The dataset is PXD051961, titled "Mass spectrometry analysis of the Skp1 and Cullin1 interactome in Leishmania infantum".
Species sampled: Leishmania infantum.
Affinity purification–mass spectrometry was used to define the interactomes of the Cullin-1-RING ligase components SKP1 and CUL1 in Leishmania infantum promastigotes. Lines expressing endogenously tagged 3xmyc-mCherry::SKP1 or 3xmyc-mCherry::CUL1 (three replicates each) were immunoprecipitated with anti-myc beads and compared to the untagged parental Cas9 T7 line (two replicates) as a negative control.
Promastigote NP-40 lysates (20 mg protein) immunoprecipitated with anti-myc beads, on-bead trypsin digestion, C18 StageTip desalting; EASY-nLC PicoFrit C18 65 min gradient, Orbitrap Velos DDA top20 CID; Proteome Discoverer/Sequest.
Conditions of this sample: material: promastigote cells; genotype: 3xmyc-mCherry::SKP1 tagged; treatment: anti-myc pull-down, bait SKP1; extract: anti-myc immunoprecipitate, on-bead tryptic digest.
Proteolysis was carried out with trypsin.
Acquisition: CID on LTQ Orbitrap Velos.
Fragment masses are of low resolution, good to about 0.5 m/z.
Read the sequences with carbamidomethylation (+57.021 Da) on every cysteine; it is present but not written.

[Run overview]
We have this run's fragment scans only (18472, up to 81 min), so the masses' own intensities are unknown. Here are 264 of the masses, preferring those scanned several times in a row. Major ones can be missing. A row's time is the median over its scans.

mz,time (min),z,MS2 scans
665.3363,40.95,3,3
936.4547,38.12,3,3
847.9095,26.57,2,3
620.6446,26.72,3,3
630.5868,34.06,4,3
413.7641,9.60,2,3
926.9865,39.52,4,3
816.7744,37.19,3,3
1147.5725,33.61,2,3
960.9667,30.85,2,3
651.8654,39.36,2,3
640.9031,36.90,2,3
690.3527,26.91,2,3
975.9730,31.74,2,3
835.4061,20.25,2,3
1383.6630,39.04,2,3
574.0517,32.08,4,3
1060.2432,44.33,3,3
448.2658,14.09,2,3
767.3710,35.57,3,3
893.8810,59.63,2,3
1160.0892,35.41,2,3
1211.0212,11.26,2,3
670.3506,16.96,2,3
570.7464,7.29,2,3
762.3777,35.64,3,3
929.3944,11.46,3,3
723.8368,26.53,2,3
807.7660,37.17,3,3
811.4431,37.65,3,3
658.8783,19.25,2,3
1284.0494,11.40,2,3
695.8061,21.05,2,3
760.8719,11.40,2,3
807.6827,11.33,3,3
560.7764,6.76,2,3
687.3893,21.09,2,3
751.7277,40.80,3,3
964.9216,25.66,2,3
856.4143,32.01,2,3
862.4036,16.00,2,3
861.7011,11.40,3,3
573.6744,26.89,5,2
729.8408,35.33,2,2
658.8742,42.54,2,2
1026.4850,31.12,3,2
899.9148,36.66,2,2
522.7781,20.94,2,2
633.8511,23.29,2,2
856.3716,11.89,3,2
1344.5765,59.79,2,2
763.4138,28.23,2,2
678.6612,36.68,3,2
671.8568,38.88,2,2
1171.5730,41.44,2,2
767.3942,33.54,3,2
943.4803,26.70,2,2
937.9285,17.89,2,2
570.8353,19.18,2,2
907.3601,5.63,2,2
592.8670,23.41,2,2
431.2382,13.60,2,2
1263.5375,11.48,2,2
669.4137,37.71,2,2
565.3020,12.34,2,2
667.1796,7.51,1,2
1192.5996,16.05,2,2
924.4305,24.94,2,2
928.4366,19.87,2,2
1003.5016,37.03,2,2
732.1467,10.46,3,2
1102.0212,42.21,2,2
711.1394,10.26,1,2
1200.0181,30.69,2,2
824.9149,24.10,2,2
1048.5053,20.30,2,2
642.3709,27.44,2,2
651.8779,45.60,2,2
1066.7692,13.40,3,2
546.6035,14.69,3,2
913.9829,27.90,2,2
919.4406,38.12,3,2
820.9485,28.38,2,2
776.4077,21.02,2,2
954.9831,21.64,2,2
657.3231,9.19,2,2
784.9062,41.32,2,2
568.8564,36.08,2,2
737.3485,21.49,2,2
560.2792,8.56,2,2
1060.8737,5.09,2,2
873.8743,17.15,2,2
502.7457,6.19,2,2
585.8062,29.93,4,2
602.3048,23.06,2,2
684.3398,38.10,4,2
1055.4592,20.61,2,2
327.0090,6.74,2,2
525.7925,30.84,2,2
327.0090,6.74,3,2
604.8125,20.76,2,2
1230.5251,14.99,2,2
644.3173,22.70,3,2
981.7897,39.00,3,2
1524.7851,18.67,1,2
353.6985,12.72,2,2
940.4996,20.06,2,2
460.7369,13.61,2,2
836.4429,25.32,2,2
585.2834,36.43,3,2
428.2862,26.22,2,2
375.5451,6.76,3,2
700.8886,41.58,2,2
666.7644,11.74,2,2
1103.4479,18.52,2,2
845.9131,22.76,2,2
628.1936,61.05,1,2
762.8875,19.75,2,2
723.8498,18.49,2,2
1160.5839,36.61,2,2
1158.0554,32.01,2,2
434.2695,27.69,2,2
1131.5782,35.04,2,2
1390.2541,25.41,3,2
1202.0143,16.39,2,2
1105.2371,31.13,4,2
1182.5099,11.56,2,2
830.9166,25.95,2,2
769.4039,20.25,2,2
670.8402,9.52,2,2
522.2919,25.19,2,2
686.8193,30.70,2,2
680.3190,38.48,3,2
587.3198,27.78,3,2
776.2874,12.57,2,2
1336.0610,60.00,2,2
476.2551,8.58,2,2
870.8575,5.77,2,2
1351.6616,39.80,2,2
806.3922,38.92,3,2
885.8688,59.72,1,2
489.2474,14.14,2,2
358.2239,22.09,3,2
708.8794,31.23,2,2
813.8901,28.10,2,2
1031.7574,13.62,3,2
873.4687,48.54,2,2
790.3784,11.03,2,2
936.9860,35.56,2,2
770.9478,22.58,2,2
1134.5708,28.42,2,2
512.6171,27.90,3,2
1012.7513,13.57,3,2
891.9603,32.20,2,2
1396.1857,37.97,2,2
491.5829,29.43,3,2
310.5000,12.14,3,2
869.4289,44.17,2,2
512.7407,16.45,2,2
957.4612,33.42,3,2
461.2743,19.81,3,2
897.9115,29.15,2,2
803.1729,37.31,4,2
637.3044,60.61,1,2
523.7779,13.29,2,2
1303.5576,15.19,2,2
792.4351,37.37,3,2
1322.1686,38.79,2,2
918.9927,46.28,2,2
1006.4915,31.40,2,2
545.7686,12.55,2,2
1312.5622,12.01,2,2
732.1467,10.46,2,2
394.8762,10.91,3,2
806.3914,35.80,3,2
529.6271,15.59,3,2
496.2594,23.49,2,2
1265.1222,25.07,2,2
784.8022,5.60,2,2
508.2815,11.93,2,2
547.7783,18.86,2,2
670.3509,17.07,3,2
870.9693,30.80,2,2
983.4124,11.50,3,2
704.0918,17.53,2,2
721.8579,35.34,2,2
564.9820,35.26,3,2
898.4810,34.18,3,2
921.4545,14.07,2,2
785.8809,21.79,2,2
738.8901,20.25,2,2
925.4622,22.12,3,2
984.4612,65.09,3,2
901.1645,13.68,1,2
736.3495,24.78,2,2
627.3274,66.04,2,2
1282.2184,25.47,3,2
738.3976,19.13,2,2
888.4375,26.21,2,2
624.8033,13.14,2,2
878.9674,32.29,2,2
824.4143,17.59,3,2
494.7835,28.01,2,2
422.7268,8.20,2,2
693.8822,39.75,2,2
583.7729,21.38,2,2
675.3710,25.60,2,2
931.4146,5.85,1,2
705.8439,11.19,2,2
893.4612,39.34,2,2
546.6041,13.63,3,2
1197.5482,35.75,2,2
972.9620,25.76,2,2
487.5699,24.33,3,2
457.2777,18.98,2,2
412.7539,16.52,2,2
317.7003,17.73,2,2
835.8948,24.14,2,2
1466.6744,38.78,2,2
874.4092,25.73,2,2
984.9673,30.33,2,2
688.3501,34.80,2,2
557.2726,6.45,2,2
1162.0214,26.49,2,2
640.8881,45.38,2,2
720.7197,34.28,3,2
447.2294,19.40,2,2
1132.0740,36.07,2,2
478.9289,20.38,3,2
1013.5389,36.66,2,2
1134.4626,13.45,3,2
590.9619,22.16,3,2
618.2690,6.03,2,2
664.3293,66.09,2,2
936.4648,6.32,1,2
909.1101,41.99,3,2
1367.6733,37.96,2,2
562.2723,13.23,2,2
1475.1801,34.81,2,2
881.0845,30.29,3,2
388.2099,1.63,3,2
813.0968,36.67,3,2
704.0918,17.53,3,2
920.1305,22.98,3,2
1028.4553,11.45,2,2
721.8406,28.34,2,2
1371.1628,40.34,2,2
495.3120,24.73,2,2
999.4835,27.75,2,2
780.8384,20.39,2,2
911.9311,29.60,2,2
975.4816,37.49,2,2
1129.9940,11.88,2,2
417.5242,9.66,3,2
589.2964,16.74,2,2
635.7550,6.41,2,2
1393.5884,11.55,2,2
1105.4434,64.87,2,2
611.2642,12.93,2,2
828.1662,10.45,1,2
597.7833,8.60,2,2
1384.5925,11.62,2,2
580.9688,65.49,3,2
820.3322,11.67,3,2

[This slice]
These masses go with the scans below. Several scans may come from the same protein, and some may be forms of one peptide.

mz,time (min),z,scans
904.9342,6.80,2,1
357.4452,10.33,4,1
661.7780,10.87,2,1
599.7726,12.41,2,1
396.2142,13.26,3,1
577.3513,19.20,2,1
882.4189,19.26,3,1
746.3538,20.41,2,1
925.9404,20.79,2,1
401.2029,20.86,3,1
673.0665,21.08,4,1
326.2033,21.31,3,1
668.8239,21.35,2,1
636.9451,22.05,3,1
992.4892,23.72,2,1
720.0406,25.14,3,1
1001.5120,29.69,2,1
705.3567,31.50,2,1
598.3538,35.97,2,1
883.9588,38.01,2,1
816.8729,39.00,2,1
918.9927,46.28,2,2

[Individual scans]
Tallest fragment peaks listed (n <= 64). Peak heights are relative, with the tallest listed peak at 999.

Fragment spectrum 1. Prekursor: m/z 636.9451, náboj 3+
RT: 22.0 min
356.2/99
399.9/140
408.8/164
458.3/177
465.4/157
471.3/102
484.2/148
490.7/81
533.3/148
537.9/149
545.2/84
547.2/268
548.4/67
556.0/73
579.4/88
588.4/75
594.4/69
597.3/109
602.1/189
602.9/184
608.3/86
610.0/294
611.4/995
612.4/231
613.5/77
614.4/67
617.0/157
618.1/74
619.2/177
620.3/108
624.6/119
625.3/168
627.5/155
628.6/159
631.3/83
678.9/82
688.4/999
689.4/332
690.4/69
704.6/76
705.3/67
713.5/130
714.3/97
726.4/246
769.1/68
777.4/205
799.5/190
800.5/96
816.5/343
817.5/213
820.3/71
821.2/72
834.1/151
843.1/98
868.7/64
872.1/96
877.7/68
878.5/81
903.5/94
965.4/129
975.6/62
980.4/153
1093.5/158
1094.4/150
Annotation: 356.2: y3, 484.2: y4, 631.3: y5, 688.4: y6, 816.5: y7, 408.8: y7++, 465.4: y8++, 726.4: y12++, 458.3: b4, 705.3: b6, 820.3: b7, 980.4: b8, 490.7: b8++, 1093.5: b9, 547.2: b9++, 611.4: b10++, 713.5: b12++, 777.4: b13++, 834.1: b14++, 545.2: y9++ or b5, 689.4: y6 isotope, 817.5: y7 isotope
Peptide: KEAESCDCLQGFQLSH
Estimated confidence: 0.99
Protein: Tubulin beta chain (LINF_080017700, A0A6L0WTB9)

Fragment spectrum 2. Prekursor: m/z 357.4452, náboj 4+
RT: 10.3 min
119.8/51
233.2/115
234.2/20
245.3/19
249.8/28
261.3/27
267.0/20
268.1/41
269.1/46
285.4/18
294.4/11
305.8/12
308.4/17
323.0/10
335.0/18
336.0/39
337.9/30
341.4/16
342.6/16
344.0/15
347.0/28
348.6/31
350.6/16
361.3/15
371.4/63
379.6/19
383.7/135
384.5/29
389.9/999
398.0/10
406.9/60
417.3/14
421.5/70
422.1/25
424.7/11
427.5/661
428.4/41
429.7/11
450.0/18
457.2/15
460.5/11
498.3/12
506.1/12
Annotation: 336.0: y6++, 371.4: y7++, 406.9: y8++, 389.9: y11+++, 427.5: y12+++, 261.3: b2, 383.7: y11-H2O+++, 233.2: a2
Peptide: FIRPTAATAHADR
Estimated confidence: 0.99
Protein: RNA-binding_-_protein_-_putative (LINF_320042200, A0A6L0XNP9)

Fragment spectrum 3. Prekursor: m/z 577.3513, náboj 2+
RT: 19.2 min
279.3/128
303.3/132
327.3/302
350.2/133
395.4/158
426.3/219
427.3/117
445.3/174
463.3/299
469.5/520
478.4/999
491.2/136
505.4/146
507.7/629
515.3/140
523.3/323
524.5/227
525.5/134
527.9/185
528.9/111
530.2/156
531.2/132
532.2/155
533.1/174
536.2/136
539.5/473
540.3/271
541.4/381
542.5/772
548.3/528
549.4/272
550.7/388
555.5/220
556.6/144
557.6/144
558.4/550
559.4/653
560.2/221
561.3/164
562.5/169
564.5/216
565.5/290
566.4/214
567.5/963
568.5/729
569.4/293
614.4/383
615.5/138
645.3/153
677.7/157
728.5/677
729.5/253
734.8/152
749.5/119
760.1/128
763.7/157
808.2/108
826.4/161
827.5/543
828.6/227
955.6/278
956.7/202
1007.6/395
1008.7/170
Annotation: 303.3: y3, 614.4: y6, 728.5: y7, 827.5: y8, 955.6: y9, 478.4: y9++, 527.9: y10++, 327.3: b3, 426.3: b4, 1007.6: b10, 523.3: b5-NH3, 615.5: y6 isotope, 729.5: y7 isotope, 828.6: y8 isotope, 956.7: y9 isotope, 1008.7: b10 isotope
Peptide: VVQVNPITGVK
Estimated confidence: 0.99
Protein: T-complex protein 1 subunit gamma (LINJ_23_1460, A4I0H8)

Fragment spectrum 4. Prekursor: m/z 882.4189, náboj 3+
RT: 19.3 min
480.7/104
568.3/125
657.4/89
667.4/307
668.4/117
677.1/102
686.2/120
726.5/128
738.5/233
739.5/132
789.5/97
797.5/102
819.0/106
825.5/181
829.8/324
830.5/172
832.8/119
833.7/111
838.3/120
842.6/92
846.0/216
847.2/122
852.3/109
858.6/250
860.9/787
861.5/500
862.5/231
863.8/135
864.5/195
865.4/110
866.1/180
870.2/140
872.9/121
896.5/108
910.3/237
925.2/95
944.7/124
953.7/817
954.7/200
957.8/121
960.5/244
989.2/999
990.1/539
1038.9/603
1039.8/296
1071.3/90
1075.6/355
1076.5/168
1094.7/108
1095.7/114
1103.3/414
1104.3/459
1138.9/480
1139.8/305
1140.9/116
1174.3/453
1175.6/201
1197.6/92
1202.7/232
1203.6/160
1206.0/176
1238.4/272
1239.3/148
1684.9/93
Annotation: 657.4: y6, 861.5: y8, 960.5: y9, 1075.6: y10, 846.0: y16++, 910.3: y18++, 989.2: y20++, 1038.9: y21++, 1103.3: y22++, 1138.9: y23++, 1174.3: y24++, 1202.7: y25++, 1238.4: y26++, 568.3: b7, 667.4: b8, 738.5: b9, 825.5: b10, 896.5: b11, 686.2: b16++, 842.6: b19++, 1206.0: b26++, 944.7: y19-H2O++, 677.1: b16-H2O++, 726.5: b17-H2O++, 1104.3: b24-H2O++, 797.5: a10, 953.7: y19++ or b12, 668.4: b8 isotope, 739.5: b9 isotope, 862.5: y8 isotope, 1076.5: y10 isotope
Peptide: APAGAAEVASAGNSDTVVDVGM[Oxidation]THNASK with an M+2 precursor
Estimated confidence: 0.50
Other candidates: APAGAAEVASAGN[Deamidated]SDTVVDVGM[Oxidation]THNASK with an M+1 precursor (0.45)
Protein: Cleavage and polyadenylation specificity factor subunit 5 (LINF_260007900, A0A6L0XRY9)

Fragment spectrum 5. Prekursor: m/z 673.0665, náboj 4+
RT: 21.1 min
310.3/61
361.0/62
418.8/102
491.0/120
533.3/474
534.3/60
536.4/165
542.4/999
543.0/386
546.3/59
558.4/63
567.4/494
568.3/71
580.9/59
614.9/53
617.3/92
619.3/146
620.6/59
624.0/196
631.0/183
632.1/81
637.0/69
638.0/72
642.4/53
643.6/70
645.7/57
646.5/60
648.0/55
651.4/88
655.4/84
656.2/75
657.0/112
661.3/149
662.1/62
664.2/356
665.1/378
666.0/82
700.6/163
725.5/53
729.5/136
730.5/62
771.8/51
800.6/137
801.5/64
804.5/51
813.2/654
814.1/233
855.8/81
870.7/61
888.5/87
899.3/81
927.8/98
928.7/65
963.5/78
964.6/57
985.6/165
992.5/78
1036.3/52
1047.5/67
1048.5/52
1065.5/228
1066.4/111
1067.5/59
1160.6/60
Annotation: 619.3: y5, 310.3: y5++, 491.0: y8++, 700.6: y13++, 813.2: y15++, 542.4: y15+++, 899.3: y17++, 927.8: y18++, 657.0: y19+++, 418.8: b9++, 1065.5: b12, 533.3: b12++, 855.8: b19++, 985.6: b21++, 963.5: y8-NH3, 964.6: y8-NH3 isotope, 1066.4: b12 isotope
Peptide: GPHSPSSADGGDPQGGFSAPYTPPLHR
Estimated confidence: 0.90
Protein: Hypothetical_protein_-_conserved (LINF_310012600, A0A6L0XVN2)

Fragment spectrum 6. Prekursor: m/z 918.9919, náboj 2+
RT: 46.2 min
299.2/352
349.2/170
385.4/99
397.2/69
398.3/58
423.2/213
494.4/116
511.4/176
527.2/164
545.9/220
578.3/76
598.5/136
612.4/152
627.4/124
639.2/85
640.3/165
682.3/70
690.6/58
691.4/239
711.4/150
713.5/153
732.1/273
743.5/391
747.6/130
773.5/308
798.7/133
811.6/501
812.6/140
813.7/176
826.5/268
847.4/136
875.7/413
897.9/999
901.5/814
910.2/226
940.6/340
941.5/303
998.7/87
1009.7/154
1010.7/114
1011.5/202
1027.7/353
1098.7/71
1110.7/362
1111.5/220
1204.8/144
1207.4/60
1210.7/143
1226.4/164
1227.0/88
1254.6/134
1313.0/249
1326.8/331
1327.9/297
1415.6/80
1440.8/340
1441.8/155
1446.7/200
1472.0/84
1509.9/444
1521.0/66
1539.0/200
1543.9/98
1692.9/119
Annotation: 397.2: y3, 627.4: y5, 811.6: y7, 940.6: y8, 1011.5: y9, 1110.7: y10, 1326.8: y12, 1539.0: y14, 299.2: b3, 511.4: b5, 612.4: b6, 826.5: b8, 1210.7: b12, 1440.8: b14, 1521.0: y14-H2O, 494.4: b5-NH3, 1009.7: b10-NH3, 1509.9: b15-H2O, 998.7: a10, 910.2: precursor-H2O++, 812.6: y7 isotope, 1010.7: b10-NH3 isotope, 1111.5: y10 isotope, 1327.9: y12 isotope, 1441.8: b14 isotope
Peptide: NIAVLTDVAEALTESYK
Estimated confidence: 0.90
Protein: Glutaminyl_cyclase_-_putative (LINF_050014700, A0A6L0WHU8)

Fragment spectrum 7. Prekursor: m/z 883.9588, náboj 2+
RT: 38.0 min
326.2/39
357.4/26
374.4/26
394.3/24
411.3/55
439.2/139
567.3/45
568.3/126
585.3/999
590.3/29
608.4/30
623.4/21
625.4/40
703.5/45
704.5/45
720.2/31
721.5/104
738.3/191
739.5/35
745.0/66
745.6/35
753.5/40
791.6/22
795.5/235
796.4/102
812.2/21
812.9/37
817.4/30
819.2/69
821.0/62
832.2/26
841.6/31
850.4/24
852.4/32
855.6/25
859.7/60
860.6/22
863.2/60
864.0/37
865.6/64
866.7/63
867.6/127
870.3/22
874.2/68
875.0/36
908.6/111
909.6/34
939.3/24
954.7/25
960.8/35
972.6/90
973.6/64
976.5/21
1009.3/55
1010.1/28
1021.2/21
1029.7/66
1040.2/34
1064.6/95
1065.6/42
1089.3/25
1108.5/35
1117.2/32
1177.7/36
Annotation: 738.3: y6, 795.5: y7, 908.6: y8, 1064.6: y10, 1177.7: y11, 590.3: b5, 703.5: b6, 859.7: b8, 972.6: b9, 1029.7: b10, 623.4: y5-H2O, 721.5: y6-NH3, 841.6: b8-H2O, 954.7: b9-H2O, 739.5: y6 isotope, 796.4: y7 isotope, 860.6: b8 isotope, 909.6: y8 isotope, 973.6: b9 isotope, 1065.6: y10 isotope
Peptide: DYPTLLGVIGPYSDTR
Estimated confidence: 0.90
Protein: adenylate cyclase (RAC-B2, A4HX85)

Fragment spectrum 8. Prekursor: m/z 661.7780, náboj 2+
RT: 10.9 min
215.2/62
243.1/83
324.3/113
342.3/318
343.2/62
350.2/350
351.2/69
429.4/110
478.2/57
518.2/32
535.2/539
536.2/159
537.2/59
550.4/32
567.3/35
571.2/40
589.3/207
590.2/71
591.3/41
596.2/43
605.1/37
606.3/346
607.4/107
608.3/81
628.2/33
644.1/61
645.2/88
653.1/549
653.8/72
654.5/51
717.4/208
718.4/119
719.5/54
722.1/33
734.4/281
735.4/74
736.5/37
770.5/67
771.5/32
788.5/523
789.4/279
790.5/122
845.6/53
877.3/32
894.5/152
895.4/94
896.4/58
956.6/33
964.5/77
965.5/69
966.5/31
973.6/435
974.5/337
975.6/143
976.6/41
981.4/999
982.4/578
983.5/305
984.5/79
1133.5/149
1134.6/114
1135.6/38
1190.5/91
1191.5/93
Annotation: 350.2: y3, 478.2: y4, 535.2: y5, 606.3: y6, 734.4: y7, 894.5: y8, 981.4: y9, 243.1: b2, 342.3: b3, 429.4: b4, 717.4: b6, 788.5: b7, 845.6: b8, 973.6: b9, 1133.5: b10, 1190.5: b11, 518.2: y5-NH3, 877.3: y8-NH3, 964.5: y9-NH3, 324.3: b3-H2O, 770.5: b7-H2O, 956.6: b9-NH3, 215.2: a2, 589.3: b5 or y6-NH3, 653.1: precursor-H2O++, 351.2: y3 isotope, 536.2: y5 isotope, 607.4: y6 isotope, 718.4: b6 isotope, 735.4: y7 isotope, 789.4: b7 isotope, 895.4: y8 isotope, 974.5: b9 isotope, 982.4: y9 isotope, 1134.6: b10 isotope
Peptide: EIVSCQAGQCGN
Estimated confidence: 0.99
Protein: Tubulin beta chain (LINF_080017700, A0A6L0WTB9)

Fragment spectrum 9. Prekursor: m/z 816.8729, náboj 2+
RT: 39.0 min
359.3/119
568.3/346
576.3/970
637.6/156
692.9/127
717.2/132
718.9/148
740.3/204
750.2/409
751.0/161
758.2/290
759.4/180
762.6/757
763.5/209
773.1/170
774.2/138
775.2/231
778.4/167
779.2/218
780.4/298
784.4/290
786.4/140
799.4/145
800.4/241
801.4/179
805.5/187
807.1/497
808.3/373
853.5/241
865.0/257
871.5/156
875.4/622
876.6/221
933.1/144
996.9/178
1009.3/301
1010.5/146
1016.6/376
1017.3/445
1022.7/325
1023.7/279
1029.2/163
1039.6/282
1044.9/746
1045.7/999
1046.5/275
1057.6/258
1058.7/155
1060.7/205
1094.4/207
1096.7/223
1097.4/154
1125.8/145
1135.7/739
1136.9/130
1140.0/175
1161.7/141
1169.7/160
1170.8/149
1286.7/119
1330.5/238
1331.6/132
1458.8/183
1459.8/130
Annotation: 576.3: y4, 762.6: y5, 875.4: y6, 1022.7: y7, 1169.7: y8, 758.2: b6, 871.5: b7, 1057.6: b8, 1330.5: b10, 1458.8: b11, 740.3: b6-H2O, 853.5: b7-H2O, 1039.6: b8-H2O, 759.4: b6 isotope, 763.5: y5 isotope, 1058.7: b8 isotope, 1170.8: y8 isotope, 1331.6: b10 isotope, 1459.8: b11 isotope
Peptide: SCTDFFLWCLQR
Estimated confidence: 0.99
Protein: Hypothetical_protein_-_conserved (LINF_140020700, A0A6L0WVU1)

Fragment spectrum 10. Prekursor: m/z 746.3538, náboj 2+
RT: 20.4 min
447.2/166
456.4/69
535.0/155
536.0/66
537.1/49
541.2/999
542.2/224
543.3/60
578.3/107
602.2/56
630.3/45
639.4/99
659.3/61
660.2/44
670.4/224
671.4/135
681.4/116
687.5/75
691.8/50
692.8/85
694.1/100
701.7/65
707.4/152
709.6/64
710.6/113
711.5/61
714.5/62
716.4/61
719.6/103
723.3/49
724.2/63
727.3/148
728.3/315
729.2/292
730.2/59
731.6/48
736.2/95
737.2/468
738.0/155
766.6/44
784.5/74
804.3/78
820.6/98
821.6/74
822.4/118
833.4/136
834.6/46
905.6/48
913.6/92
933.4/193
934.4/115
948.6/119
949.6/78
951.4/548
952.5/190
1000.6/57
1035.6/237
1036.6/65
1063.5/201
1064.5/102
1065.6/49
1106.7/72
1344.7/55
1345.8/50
Annotation: 541.2: y5, 670.4: y6, 833.4: y7, 948.6: y8, 1063.5: y9, 639.4: y11++, 659.3: b6, 822.4: b7, 951.4: b8, 804.3: b7-H2O, 933.4: b8-H2O, 737.2: precursor-H2O++, 542.2: y5 isotope, 934.4: b8-H2O isotope, 949.6: y8 isotope, 952.5: b8 isotope, 1064.5: y9 isotope
Peptide: VDTLDDYEPPTAR
Estimated confidence: 0.99
Protein: adenylate cyclase (RAC-B2, A4HX85)

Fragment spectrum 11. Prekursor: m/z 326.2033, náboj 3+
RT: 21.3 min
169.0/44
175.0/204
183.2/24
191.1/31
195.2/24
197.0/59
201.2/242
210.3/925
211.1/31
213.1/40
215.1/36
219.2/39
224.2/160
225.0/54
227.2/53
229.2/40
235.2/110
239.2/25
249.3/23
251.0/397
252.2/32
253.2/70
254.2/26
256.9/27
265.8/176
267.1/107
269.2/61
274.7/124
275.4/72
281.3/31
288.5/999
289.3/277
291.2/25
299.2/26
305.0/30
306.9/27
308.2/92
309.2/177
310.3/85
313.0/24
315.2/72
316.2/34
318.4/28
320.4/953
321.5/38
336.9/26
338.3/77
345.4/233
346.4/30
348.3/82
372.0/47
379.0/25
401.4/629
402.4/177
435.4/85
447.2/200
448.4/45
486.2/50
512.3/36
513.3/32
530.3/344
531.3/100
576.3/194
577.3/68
Annotation: 175.0: y1, 401.4: y3, 201.2: y3++, 530.3: y4, 265.8: y4++, 235.2: b2, 348.3: b3, 447.2: b4, 224.2: b4++, 576.3: b5, 345.4: b6++, 320.4: precursor-H2O+++, 402.4: y3 isotope, 448.4: b4 isotope, 531.3: y4 isotope, 577.3: b5 isotope
Peptide: PHLVELLR
Estimated confidence: 0.99
Protein: adenylate cyclase (RAC-B2, A4HX85)

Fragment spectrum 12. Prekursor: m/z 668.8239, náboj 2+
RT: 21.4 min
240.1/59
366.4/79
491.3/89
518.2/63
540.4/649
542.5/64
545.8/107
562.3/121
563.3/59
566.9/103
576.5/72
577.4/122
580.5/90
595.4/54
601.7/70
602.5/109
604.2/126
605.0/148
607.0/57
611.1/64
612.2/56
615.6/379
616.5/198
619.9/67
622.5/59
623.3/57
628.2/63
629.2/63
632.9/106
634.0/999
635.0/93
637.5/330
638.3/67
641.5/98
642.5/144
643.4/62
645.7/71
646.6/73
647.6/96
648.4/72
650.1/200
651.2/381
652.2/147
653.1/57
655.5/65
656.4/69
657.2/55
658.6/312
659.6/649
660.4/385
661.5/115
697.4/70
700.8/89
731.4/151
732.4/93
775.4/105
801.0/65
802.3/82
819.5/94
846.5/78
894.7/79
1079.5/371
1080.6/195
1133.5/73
Annotation: 491.3: y5, 562.3: y6, 819.5: y9, 1079.5: y11, 540.4: y11++, 604.2: y12++, 518.2: b4, 775.4: b7, 846.5: b8, 1133.5: b11, 802.3: y9-NH3, 240.1: b2-H2O, 659.6: precursor-H2O++, 563.3: y6 isotope, 1080.6: y11 isotope
Peptide: [Acetyl]-SQPYSAVADATGK
Estimated confidence: 0.98
Protein: Hypothetical_protein_-_conserved (LINF_310012600, A0A6L0XVN2)

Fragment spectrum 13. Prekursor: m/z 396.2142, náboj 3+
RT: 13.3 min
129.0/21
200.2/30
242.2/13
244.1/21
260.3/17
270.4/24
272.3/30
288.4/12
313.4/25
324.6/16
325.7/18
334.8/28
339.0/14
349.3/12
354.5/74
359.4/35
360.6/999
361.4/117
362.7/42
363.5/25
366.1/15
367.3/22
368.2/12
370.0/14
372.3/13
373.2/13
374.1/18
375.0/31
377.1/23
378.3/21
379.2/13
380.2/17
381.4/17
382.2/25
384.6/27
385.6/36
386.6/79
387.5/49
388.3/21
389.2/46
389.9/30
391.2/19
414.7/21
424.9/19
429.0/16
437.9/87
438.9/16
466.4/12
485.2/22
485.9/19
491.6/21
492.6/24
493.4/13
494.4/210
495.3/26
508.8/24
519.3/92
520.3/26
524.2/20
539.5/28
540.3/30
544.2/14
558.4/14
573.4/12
Annotation: 359.4: y3, 519.3: y4, 437.9: y7++, 494.4: y8++, 200.2: b2, 313.4: b3, 539.5: b5, 520.3: y4 isotope
Peptide: AKIPEECALR
Estimated confidence: 0.98
Protein: Putative nucleolar RNA-binding protein (LINJ_07_1140, A4HTC3)

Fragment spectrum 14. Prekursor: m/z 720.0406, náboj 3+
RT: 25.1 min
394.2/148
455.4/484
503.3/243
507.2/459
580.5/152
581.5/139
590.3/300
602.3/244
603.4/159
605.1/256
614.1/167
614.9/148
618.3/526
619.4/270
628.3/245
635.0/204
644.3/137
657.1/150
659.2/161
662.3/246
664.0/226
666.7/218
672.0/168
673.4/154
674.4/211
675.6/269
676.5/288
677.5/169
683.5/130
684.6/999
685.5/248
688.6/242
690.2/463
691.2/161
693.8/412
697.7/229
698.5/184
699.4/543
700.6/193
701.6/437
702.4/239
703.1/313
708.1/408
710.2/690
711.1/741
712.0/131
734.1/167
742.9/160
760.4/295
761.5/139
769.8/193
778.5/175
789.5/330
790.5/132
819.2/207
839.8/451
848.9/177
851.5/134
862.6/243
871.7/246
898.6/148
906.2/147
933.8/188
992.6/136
Annotation: 503.3: y5, 602.3: y6, 673.4: y7, 760.4: y8, 851.5: b8, 628.3: b12++, 664.0: b13++, 699.4: b14++, 742.9: b15++, 778.5: b16++, 871.7: b18++, 761.5: y8 isotope
Peptide: VLTHDEGVGSIM[Oxidation]AASAVSAAVR with an M+1 precursor
Estimated confidence: 0.90
Protein: Hypothetical_protein_-_conserved (LINF_140020700, A0A6L0WVU1)

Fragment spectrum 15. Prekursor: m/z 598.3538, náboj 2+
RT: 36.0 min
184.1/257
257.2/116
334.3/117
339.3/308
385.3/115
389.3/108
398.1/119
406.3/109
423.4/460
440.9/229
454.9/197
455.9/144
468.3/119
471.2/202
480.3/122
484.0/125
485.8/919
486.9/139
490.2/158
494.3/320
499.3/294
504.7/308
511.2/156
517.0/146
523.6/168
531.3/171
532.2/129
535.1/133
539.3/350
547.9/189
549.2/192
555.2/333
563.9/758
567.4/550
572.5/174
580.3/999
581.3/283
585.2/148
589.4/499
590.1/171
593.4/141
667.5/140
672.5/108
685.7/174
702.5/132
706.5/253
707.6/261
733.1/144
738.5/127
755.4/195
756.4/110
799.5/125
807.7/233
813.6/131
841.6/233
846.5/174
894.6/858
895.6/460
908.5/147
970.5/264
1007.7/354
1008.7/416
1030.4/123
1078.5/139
Annotation: 423.4: y3, 494.3: y4, 593.4: y5, 706.5: y6, 807.7: y7, 894.6: y8, 1007.7: y9, 504.7: y9++, 547.9: y10++, 389.3: b4, 490.2: b5, 702.5: b7, 406.3: y3-NH3, 755.4: b8-H2O, 589.4: precursor-H2O++, 756.4: b8-H2O isotope, 895.6: y8 isotope
Peptide: TSISTLVAYLK
Estimated confidence: 0.99
Protein: adenylate cyclase (RAC-B2, A4HX85)

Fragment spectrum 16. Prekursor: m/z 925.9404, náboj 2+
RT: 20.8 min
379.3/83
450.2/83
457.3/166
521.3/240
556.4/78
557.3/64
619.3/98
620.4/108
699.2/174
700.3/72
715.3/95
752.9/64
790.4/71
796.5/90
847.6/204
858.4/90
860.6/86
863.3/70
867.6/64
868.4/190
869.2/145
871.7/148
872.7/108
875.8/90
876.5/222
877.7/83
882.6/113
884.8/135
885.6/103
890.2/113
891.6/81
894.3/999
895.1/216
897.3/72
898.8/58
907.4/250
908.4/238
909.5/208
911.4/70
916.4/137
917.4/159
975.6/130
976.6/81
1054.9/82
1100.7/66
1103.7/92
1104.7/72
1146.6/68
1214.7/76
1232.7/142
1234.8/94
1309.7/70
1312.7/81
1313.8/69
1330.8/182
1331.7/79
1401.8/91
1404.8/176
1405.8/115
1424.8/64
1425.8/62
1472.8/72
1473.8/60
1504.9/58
Annotation: 379.3: y3, 450.2: y4, 521.3: y5, 620.4: y6, 847.6: y8, 975.6: y9, 1103.7: y10, 1232.7: y11, 1404.8: y13, 619.3: b6, 876.5: b8, 1330.8: b12, 1401.8: b13, 1472.8: b14, 858.4: b8-H2O, 1100.7: b10-H2O, 1312.7: b12-H2O, 917.4: precursor-H2O++, 976.6: y9 isotope, 1104.7: y10 isotope, 1331.7: b12 isotope, 1405.8: y13 isotope, 1473.8: b14 isotope
Peptide: PYSVGDEQQNLVAAGM[Oxidation]R
Estimated confidence: 0.99
Protein: Glutaminyl_cyclase_-_putative (LINF_050014700, A0A6L0WHU8)

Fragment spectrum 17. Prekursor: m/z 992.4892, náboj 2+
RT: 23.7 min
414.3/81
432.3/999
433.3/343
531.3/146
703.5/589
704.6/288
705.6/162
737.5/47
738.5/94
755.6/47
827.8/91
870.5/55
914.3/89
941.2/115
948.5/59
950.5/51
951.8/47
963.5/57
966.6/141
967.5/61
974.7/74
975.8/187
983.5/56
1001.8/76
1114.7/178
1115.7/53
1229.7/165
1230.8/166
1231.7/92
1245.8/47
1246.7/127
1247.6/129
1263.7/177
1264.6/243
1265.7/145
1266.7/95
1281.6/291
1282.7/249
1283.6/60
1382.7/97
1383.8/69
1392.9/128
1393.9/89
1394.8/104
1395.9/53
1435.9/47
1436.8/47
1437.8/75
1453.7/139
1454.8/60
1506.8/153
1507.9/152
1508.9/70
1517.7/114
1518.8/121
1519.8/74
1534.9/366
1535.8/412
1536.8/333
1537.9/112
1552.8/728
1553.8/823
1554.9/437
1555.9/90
Annotation: 432.3: y4, 531.3: y5, 703.5: y7, 1114.7: y11, 1229.7: y12, 1392.9: y13, 1506.8: y14, 827.8: y15++, 870.5: b8, 1281.6: b12, 1382.7: b13, 1453.7: b14, 1552.8: b15, 414.3: y4-H2O, 737.5: b7-H2O, 1263.7: b12-H2O, 1264.6: b12-NH3, 1436.8: b14-NH3, 1534.9: b15-H2O, 1535.8: b15-NH3, 433.3: y4 isotope, 704.6: y7 isotope, 1115.7: y11 isotope, 1265.7: b12-NH3 isotope, 1282.7: b12 isotope, 1383.8: b13 isotope, 1393.9: y13 isotope, 1454.8: b14 isotope, 1507.9: y14 isotope, 1536.8: b15-NH3 isotope, 1553.8: b15 isotope
Peptide: SAATFNYDNPTVTAVPSTK
Estimated confidence: 0.99
Protein: adenylate cyclase (RAC-B2, A4HX85)

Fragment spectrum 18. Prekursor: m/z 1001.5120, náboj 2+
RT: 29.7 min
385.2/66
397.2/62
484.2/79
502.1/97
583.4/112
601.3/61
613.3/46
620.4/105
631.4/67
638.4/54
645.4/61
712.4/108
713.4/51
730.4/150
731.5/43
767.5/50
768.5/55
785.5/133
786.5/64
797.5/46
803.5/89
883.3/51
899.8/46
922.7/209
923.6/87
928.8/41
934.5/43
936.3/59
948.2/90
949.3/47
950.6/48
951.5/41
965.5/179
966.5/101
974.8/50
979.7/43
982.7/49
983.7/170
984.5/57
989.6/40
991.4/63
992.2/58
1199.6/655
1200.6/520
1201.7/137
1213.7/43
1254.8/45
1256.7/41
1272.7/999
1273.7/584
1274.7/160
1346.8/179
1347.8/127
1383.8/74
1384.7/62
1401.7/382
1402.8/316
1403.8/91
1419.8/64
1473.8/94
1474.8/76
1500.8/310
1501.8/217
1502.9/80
Annotation: 397.2: y3, 797.5: y7, 1272.7: y11, 1401.7: y12, 1500.8: y13, 502.1: b5, 601.3: b6, 730.4: b7, 1419.8: b13, 1254.8: y11-H2O, 1383.8: y12-H2O, 385.2: b4-H2O, 484.2: b5-H2O, 712.4: b7-H2O, 583.4: y5 or b6-H2O, 731.5: b7 isotope, 1273.7: y11 isotope, 1402.8: y12 isotope, 1501.8: y13 isotope
Peptide: VSDTVVEPYNTTLSVHQL
Estimated confidence: 0.90
Protein: Tubulin beta chain (LINF_080017700, A0A6L0WTB9)

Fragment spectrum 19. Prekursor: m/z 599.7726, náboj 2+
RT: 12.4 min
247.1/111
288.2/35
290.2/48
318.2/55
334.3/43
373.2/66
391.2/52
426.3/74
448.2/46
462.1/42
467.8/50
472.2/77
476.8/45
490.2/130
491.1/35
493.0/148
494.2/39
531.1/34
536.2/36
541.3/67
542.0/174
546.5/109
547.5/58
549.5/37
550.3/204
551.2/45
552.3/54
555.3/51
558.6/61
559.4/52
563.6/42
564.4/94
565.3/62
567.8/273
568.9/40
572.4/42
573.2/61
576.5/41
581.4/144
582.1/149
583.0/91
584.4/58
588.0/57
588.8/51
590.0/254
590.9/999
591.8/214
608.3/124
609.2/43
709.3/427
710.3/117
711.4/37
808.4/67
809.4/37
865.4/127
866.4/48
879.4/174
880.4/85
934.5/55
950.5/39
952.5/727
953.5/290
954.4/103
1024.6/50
Annotation: 288.2: y2, 448.2: y3, 608.3: y4, 709.3: y5, 808.4: y6, 865.4: y7, 952.5: y8, 476.8: y8++, 550.3: y9++, 247.1: b2, 334.3: b3, 391.2: b4, 490.2: b5, 1024.6: b9, 934.5: y8-H2O, 373.2: b4-H2O, 472.2: b5-H2O, 573.2: b6-H2O, 590.9: precursor-H2O++, 491.1: b5 isotope, 609.2: y4 isotope, 710.3: y5 isotope, 809.4: y6 isotope, 866.4: y7 isotope, 953.5: y8 isotope
Peptide: VM[Oxidation]SGVTCCLR
Estimated confidence: 0.99
Protein: Tubulin beta chain (LINF_080017700, A0A6L0WTB9)

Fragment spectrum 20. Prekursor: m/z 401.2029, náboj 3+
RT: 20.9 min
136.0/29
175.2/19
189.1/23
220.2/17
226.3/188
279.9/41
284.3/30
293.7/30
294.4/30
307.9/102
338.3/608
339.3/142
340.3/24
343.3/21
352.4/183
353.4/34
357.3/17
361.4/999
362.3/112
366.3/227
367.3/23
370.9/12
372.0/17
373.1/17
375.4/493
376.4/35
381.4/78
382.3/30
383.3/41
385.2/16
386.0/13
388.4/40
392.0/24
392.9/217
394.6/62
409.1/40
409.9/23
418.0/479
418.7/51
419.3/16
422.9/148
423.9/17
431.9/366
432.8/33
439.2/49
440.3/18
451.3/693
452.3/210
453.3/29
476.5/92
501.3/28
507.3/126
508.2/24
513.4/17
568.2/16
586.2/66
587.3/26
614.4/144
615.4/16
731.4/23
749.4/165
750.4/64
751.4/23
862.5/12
Annotation: 338.3: y2, 451.3: y3, 226.3: y3++, 614.4: y4, 307.9: y4++, 381.4: y5++, 507.3: y7++, 439.2: b4, 586.2: b5, 293.7: b5++, 749.4: b6, 375.4: b6++, 431.9: b7++, 366.3: b6-H2O++, 422.9: b7-H2O++, 440.3: b4 isotope, 452.3: y3 isotope, 587.3: b5 isotope, 615.4: y4 isotope, 750.4: b6 isotope
Peptide: SVHDFYLYR with an M+2 precursor
Estimated confidence: 0.99
Protein: Hypothetical_protein_-_conserved (LINF_140020700, A0A6L0WVU1)

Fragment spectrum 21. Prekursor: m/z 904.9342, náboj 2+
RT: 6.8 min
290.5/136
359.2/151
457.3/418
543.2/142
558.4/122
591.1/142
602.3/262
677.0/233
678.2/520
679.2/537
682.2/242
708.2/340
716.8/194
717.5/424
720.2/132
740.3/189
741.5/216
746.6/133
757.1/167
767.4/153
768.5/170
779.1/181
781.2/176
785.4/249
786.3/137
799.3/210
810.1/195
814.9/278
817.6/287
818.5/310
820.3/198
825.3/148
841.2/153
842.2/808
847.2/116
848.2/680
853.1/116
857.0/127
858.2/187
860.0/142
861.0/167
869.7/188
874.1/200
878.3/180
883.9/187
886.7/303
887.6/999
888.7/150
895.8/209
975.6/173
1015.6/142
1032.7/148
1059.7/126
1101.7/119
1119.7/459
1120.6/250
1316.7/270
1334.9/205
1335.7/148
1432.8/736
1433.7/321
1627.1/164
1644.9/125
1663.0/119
Annotation: 457.3: y5, 558.4: y6, 746.6: y8, 817.6: y9, 975.6: y11, 1032.7: y12, 1119.7: y13, 1432.8: y16, 767.4: y17++, 1663.0: b19, 1015.6: y12-NH3, 1101.7: y13-H2O, 708.2: y16-H2O++, 359.2: b4-H2O, 543.2: b6-H2O, 1644.9: b19-H2O, 1120.6: y13 isotope, 1433.7: y16 isotope
Peptide: SSTTPSESGGTATSTPAAAK
Estimated confidence: 0.99
Protein: Tubulin-tyrsoine ligase-like protein (LINJ_11_0400, A4HUV1)

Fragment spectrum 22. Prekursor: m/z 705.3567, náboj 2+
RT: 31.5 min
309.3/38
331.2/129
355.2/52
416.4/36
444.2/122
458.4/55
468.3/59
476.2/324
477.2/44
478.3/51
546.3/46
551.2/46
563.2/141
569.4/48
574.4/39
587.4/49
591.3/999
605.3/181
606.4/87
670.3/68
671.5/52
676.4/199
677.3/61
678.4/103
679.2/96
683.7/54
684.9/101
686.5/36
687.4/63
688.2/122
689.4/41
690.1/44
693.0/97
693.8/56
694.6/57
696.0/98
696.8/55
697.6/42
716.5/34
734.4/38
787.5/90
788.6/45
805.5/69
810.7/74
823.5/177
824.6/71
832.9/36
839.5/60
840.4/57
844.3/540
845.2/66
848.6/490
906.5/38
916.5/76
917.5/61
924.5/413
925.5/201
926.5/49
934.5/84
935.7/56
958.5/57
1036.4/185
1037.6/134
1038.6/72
Annotation: 476.2: y4, 605.3: y5, 676.4: y6, 823.5: y7, 924.5: y8, 1037.6: y9, 734.4: b7, 934.5: b9, 355.2: b4-H2O, 468.3: b5-H2O, 569.4: b6-H2O, 787.5: b8-H2O, 916.5: b9-H2O, 477.2: y4 isotope, 606.4: y5 isotope, 677.3: y6 isotope, 788.6: b8-H2O isotope, 824.6: y7 isotope, 925.5: y8 isotope, 935.7: b9 isotope, 1038.6: y9 isotope
Peptide: EGSVITFAEPFGR
Estimated confidence: 0.99
Protein: adenylate cyclase (RAC-B2, A4HX85)

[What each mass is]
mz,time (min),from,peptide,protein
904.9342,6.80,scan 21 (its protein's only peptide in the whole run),SSTTPSESGGTATSTPAAAK,Tubulin-tyrsoine ligase-like protein (A4HUV1) (rests on one peptide)
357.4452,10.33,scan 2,FIRPTAATAHADR,RNA-binding_-_protein_-_putative (A0A6L0XNP9)
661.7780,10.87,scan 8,EIVSCQAGQCGN,Tubulin beta chain (A0A6L0WTB9)
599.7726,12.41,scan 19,VM[Oxidation]SGVTCCLR,Tubulin beta chain (A0A6L0WTB9)
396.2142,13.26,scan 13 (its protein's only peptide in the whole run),AKIPEECALR,Putative nucleolar RNA-binding protein (A4HTC3) (rests on one peptide)
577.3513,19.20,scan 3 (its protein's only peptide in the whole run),VVQVNPITGVK,T-complex protein 1 subunit gamma (A4I0H8) (rests on one peptide)
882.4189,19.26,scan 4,APAGAAEVASAGNSDTVVDVGM[Oxidation]THNASK with an M+2 precursor (uncertain),Cleavage and polyadenylation specificity factor subunit 5 (A0A6L0XRY9)
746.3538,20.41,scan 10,VDTLDDYEPPTAR,RAC-B2
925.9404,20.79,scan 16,PYSVGDEQQNLVAAGM[Oxidation]R,Glutaminyl_cyclase_-_putative (A0A6L0WHU8)
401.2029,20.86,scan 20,SVHDFYLYR with an M+2 precursor,Hypothetical_protein_-_conserved (A0A6L0WVU1)
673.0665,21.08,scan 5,GPHSPSSADGGDPQGGFSAPYTPPLHR,Hypothetical_protein_-_conserved (A0A6L0XVN2)
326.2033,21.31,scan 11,PHLVELLR,RAC-B2
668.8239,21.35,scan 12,[Acetyl]-SQPYSAVADATGK,Hypothetical_protein_-_conserved (A0A6L0XVN2)
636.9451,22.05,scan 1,KEAESCDCLQGFQLSH,Tubulin beta chain (A0A6L0WTB9)
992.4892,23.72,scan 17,SAATFNYDNPTVTAVPSTK,RAC-B2
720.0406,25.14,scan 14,VLTHDEGVGSIM[Oxidation]AASAVSAAVR with an M+1 precursor,Hypothetical_protein_-_conserved (A0A6L0WVU1)
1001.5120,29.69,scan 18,VSDTVVEPYNTTLSVHQL,Tubulin beta chain (A0A6L0WTB9)
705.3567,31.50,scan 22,EGSVITFAEPFGR,RAC-B2
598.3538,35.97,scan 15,TSISTLVAYLK,RAC-B2
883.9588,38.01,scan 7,DYPTLLGVIGPYSDTR,RAC-B2
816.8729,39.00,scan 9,SCTDFFLWCLQR,Hypothetical_protein_-_conserved (A0A6L0WVU1)
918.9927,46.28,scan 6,NIAVLTDVAEALTESYK,Glutaminyl_cyclase_-_putative (A0A6L0WHU8)

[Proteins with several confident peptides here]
- Scans 1, 8, 18 and 19: 4 peptides of Tubulin beta chain (LINF_080017700, A0A6L0WTB9). These scans cover residues 3-14, 122-137, 175-192 and 232-241 of its 443 residues.
- Scans 5 and 12: 2 peptides of Hypothetical_protein_-_conserved (LINF_310012600, A0A6L0XVN2). These scans cover residues 2-14 and 119-145 of its 482 residues.
- Scans 6 and 16: 2 peptides of Glutaminyl_cyclase_-_putative (LINF_050014700, A0A6L0WHU8). These scans cover residues 489-505 and 560-576 of its 907 residues.
- Scans 7, 10, 11, 15, 17 and 22: 6 peptides of adenylate cyclase (RAC-B2, A4HX85). These scans cover residues 133-148, 534-544, 601-608, 663-681, 819-831 and 1031-1043 of its 1399 residues.
- Scans 9, 14 and 20: 3 peptides of Hypothetical_protein_-_conserved (LINF_140020700, A0A6L0WVU1). These scans cover residues 50-58, 397-408 and 452-473 of its 670 residues.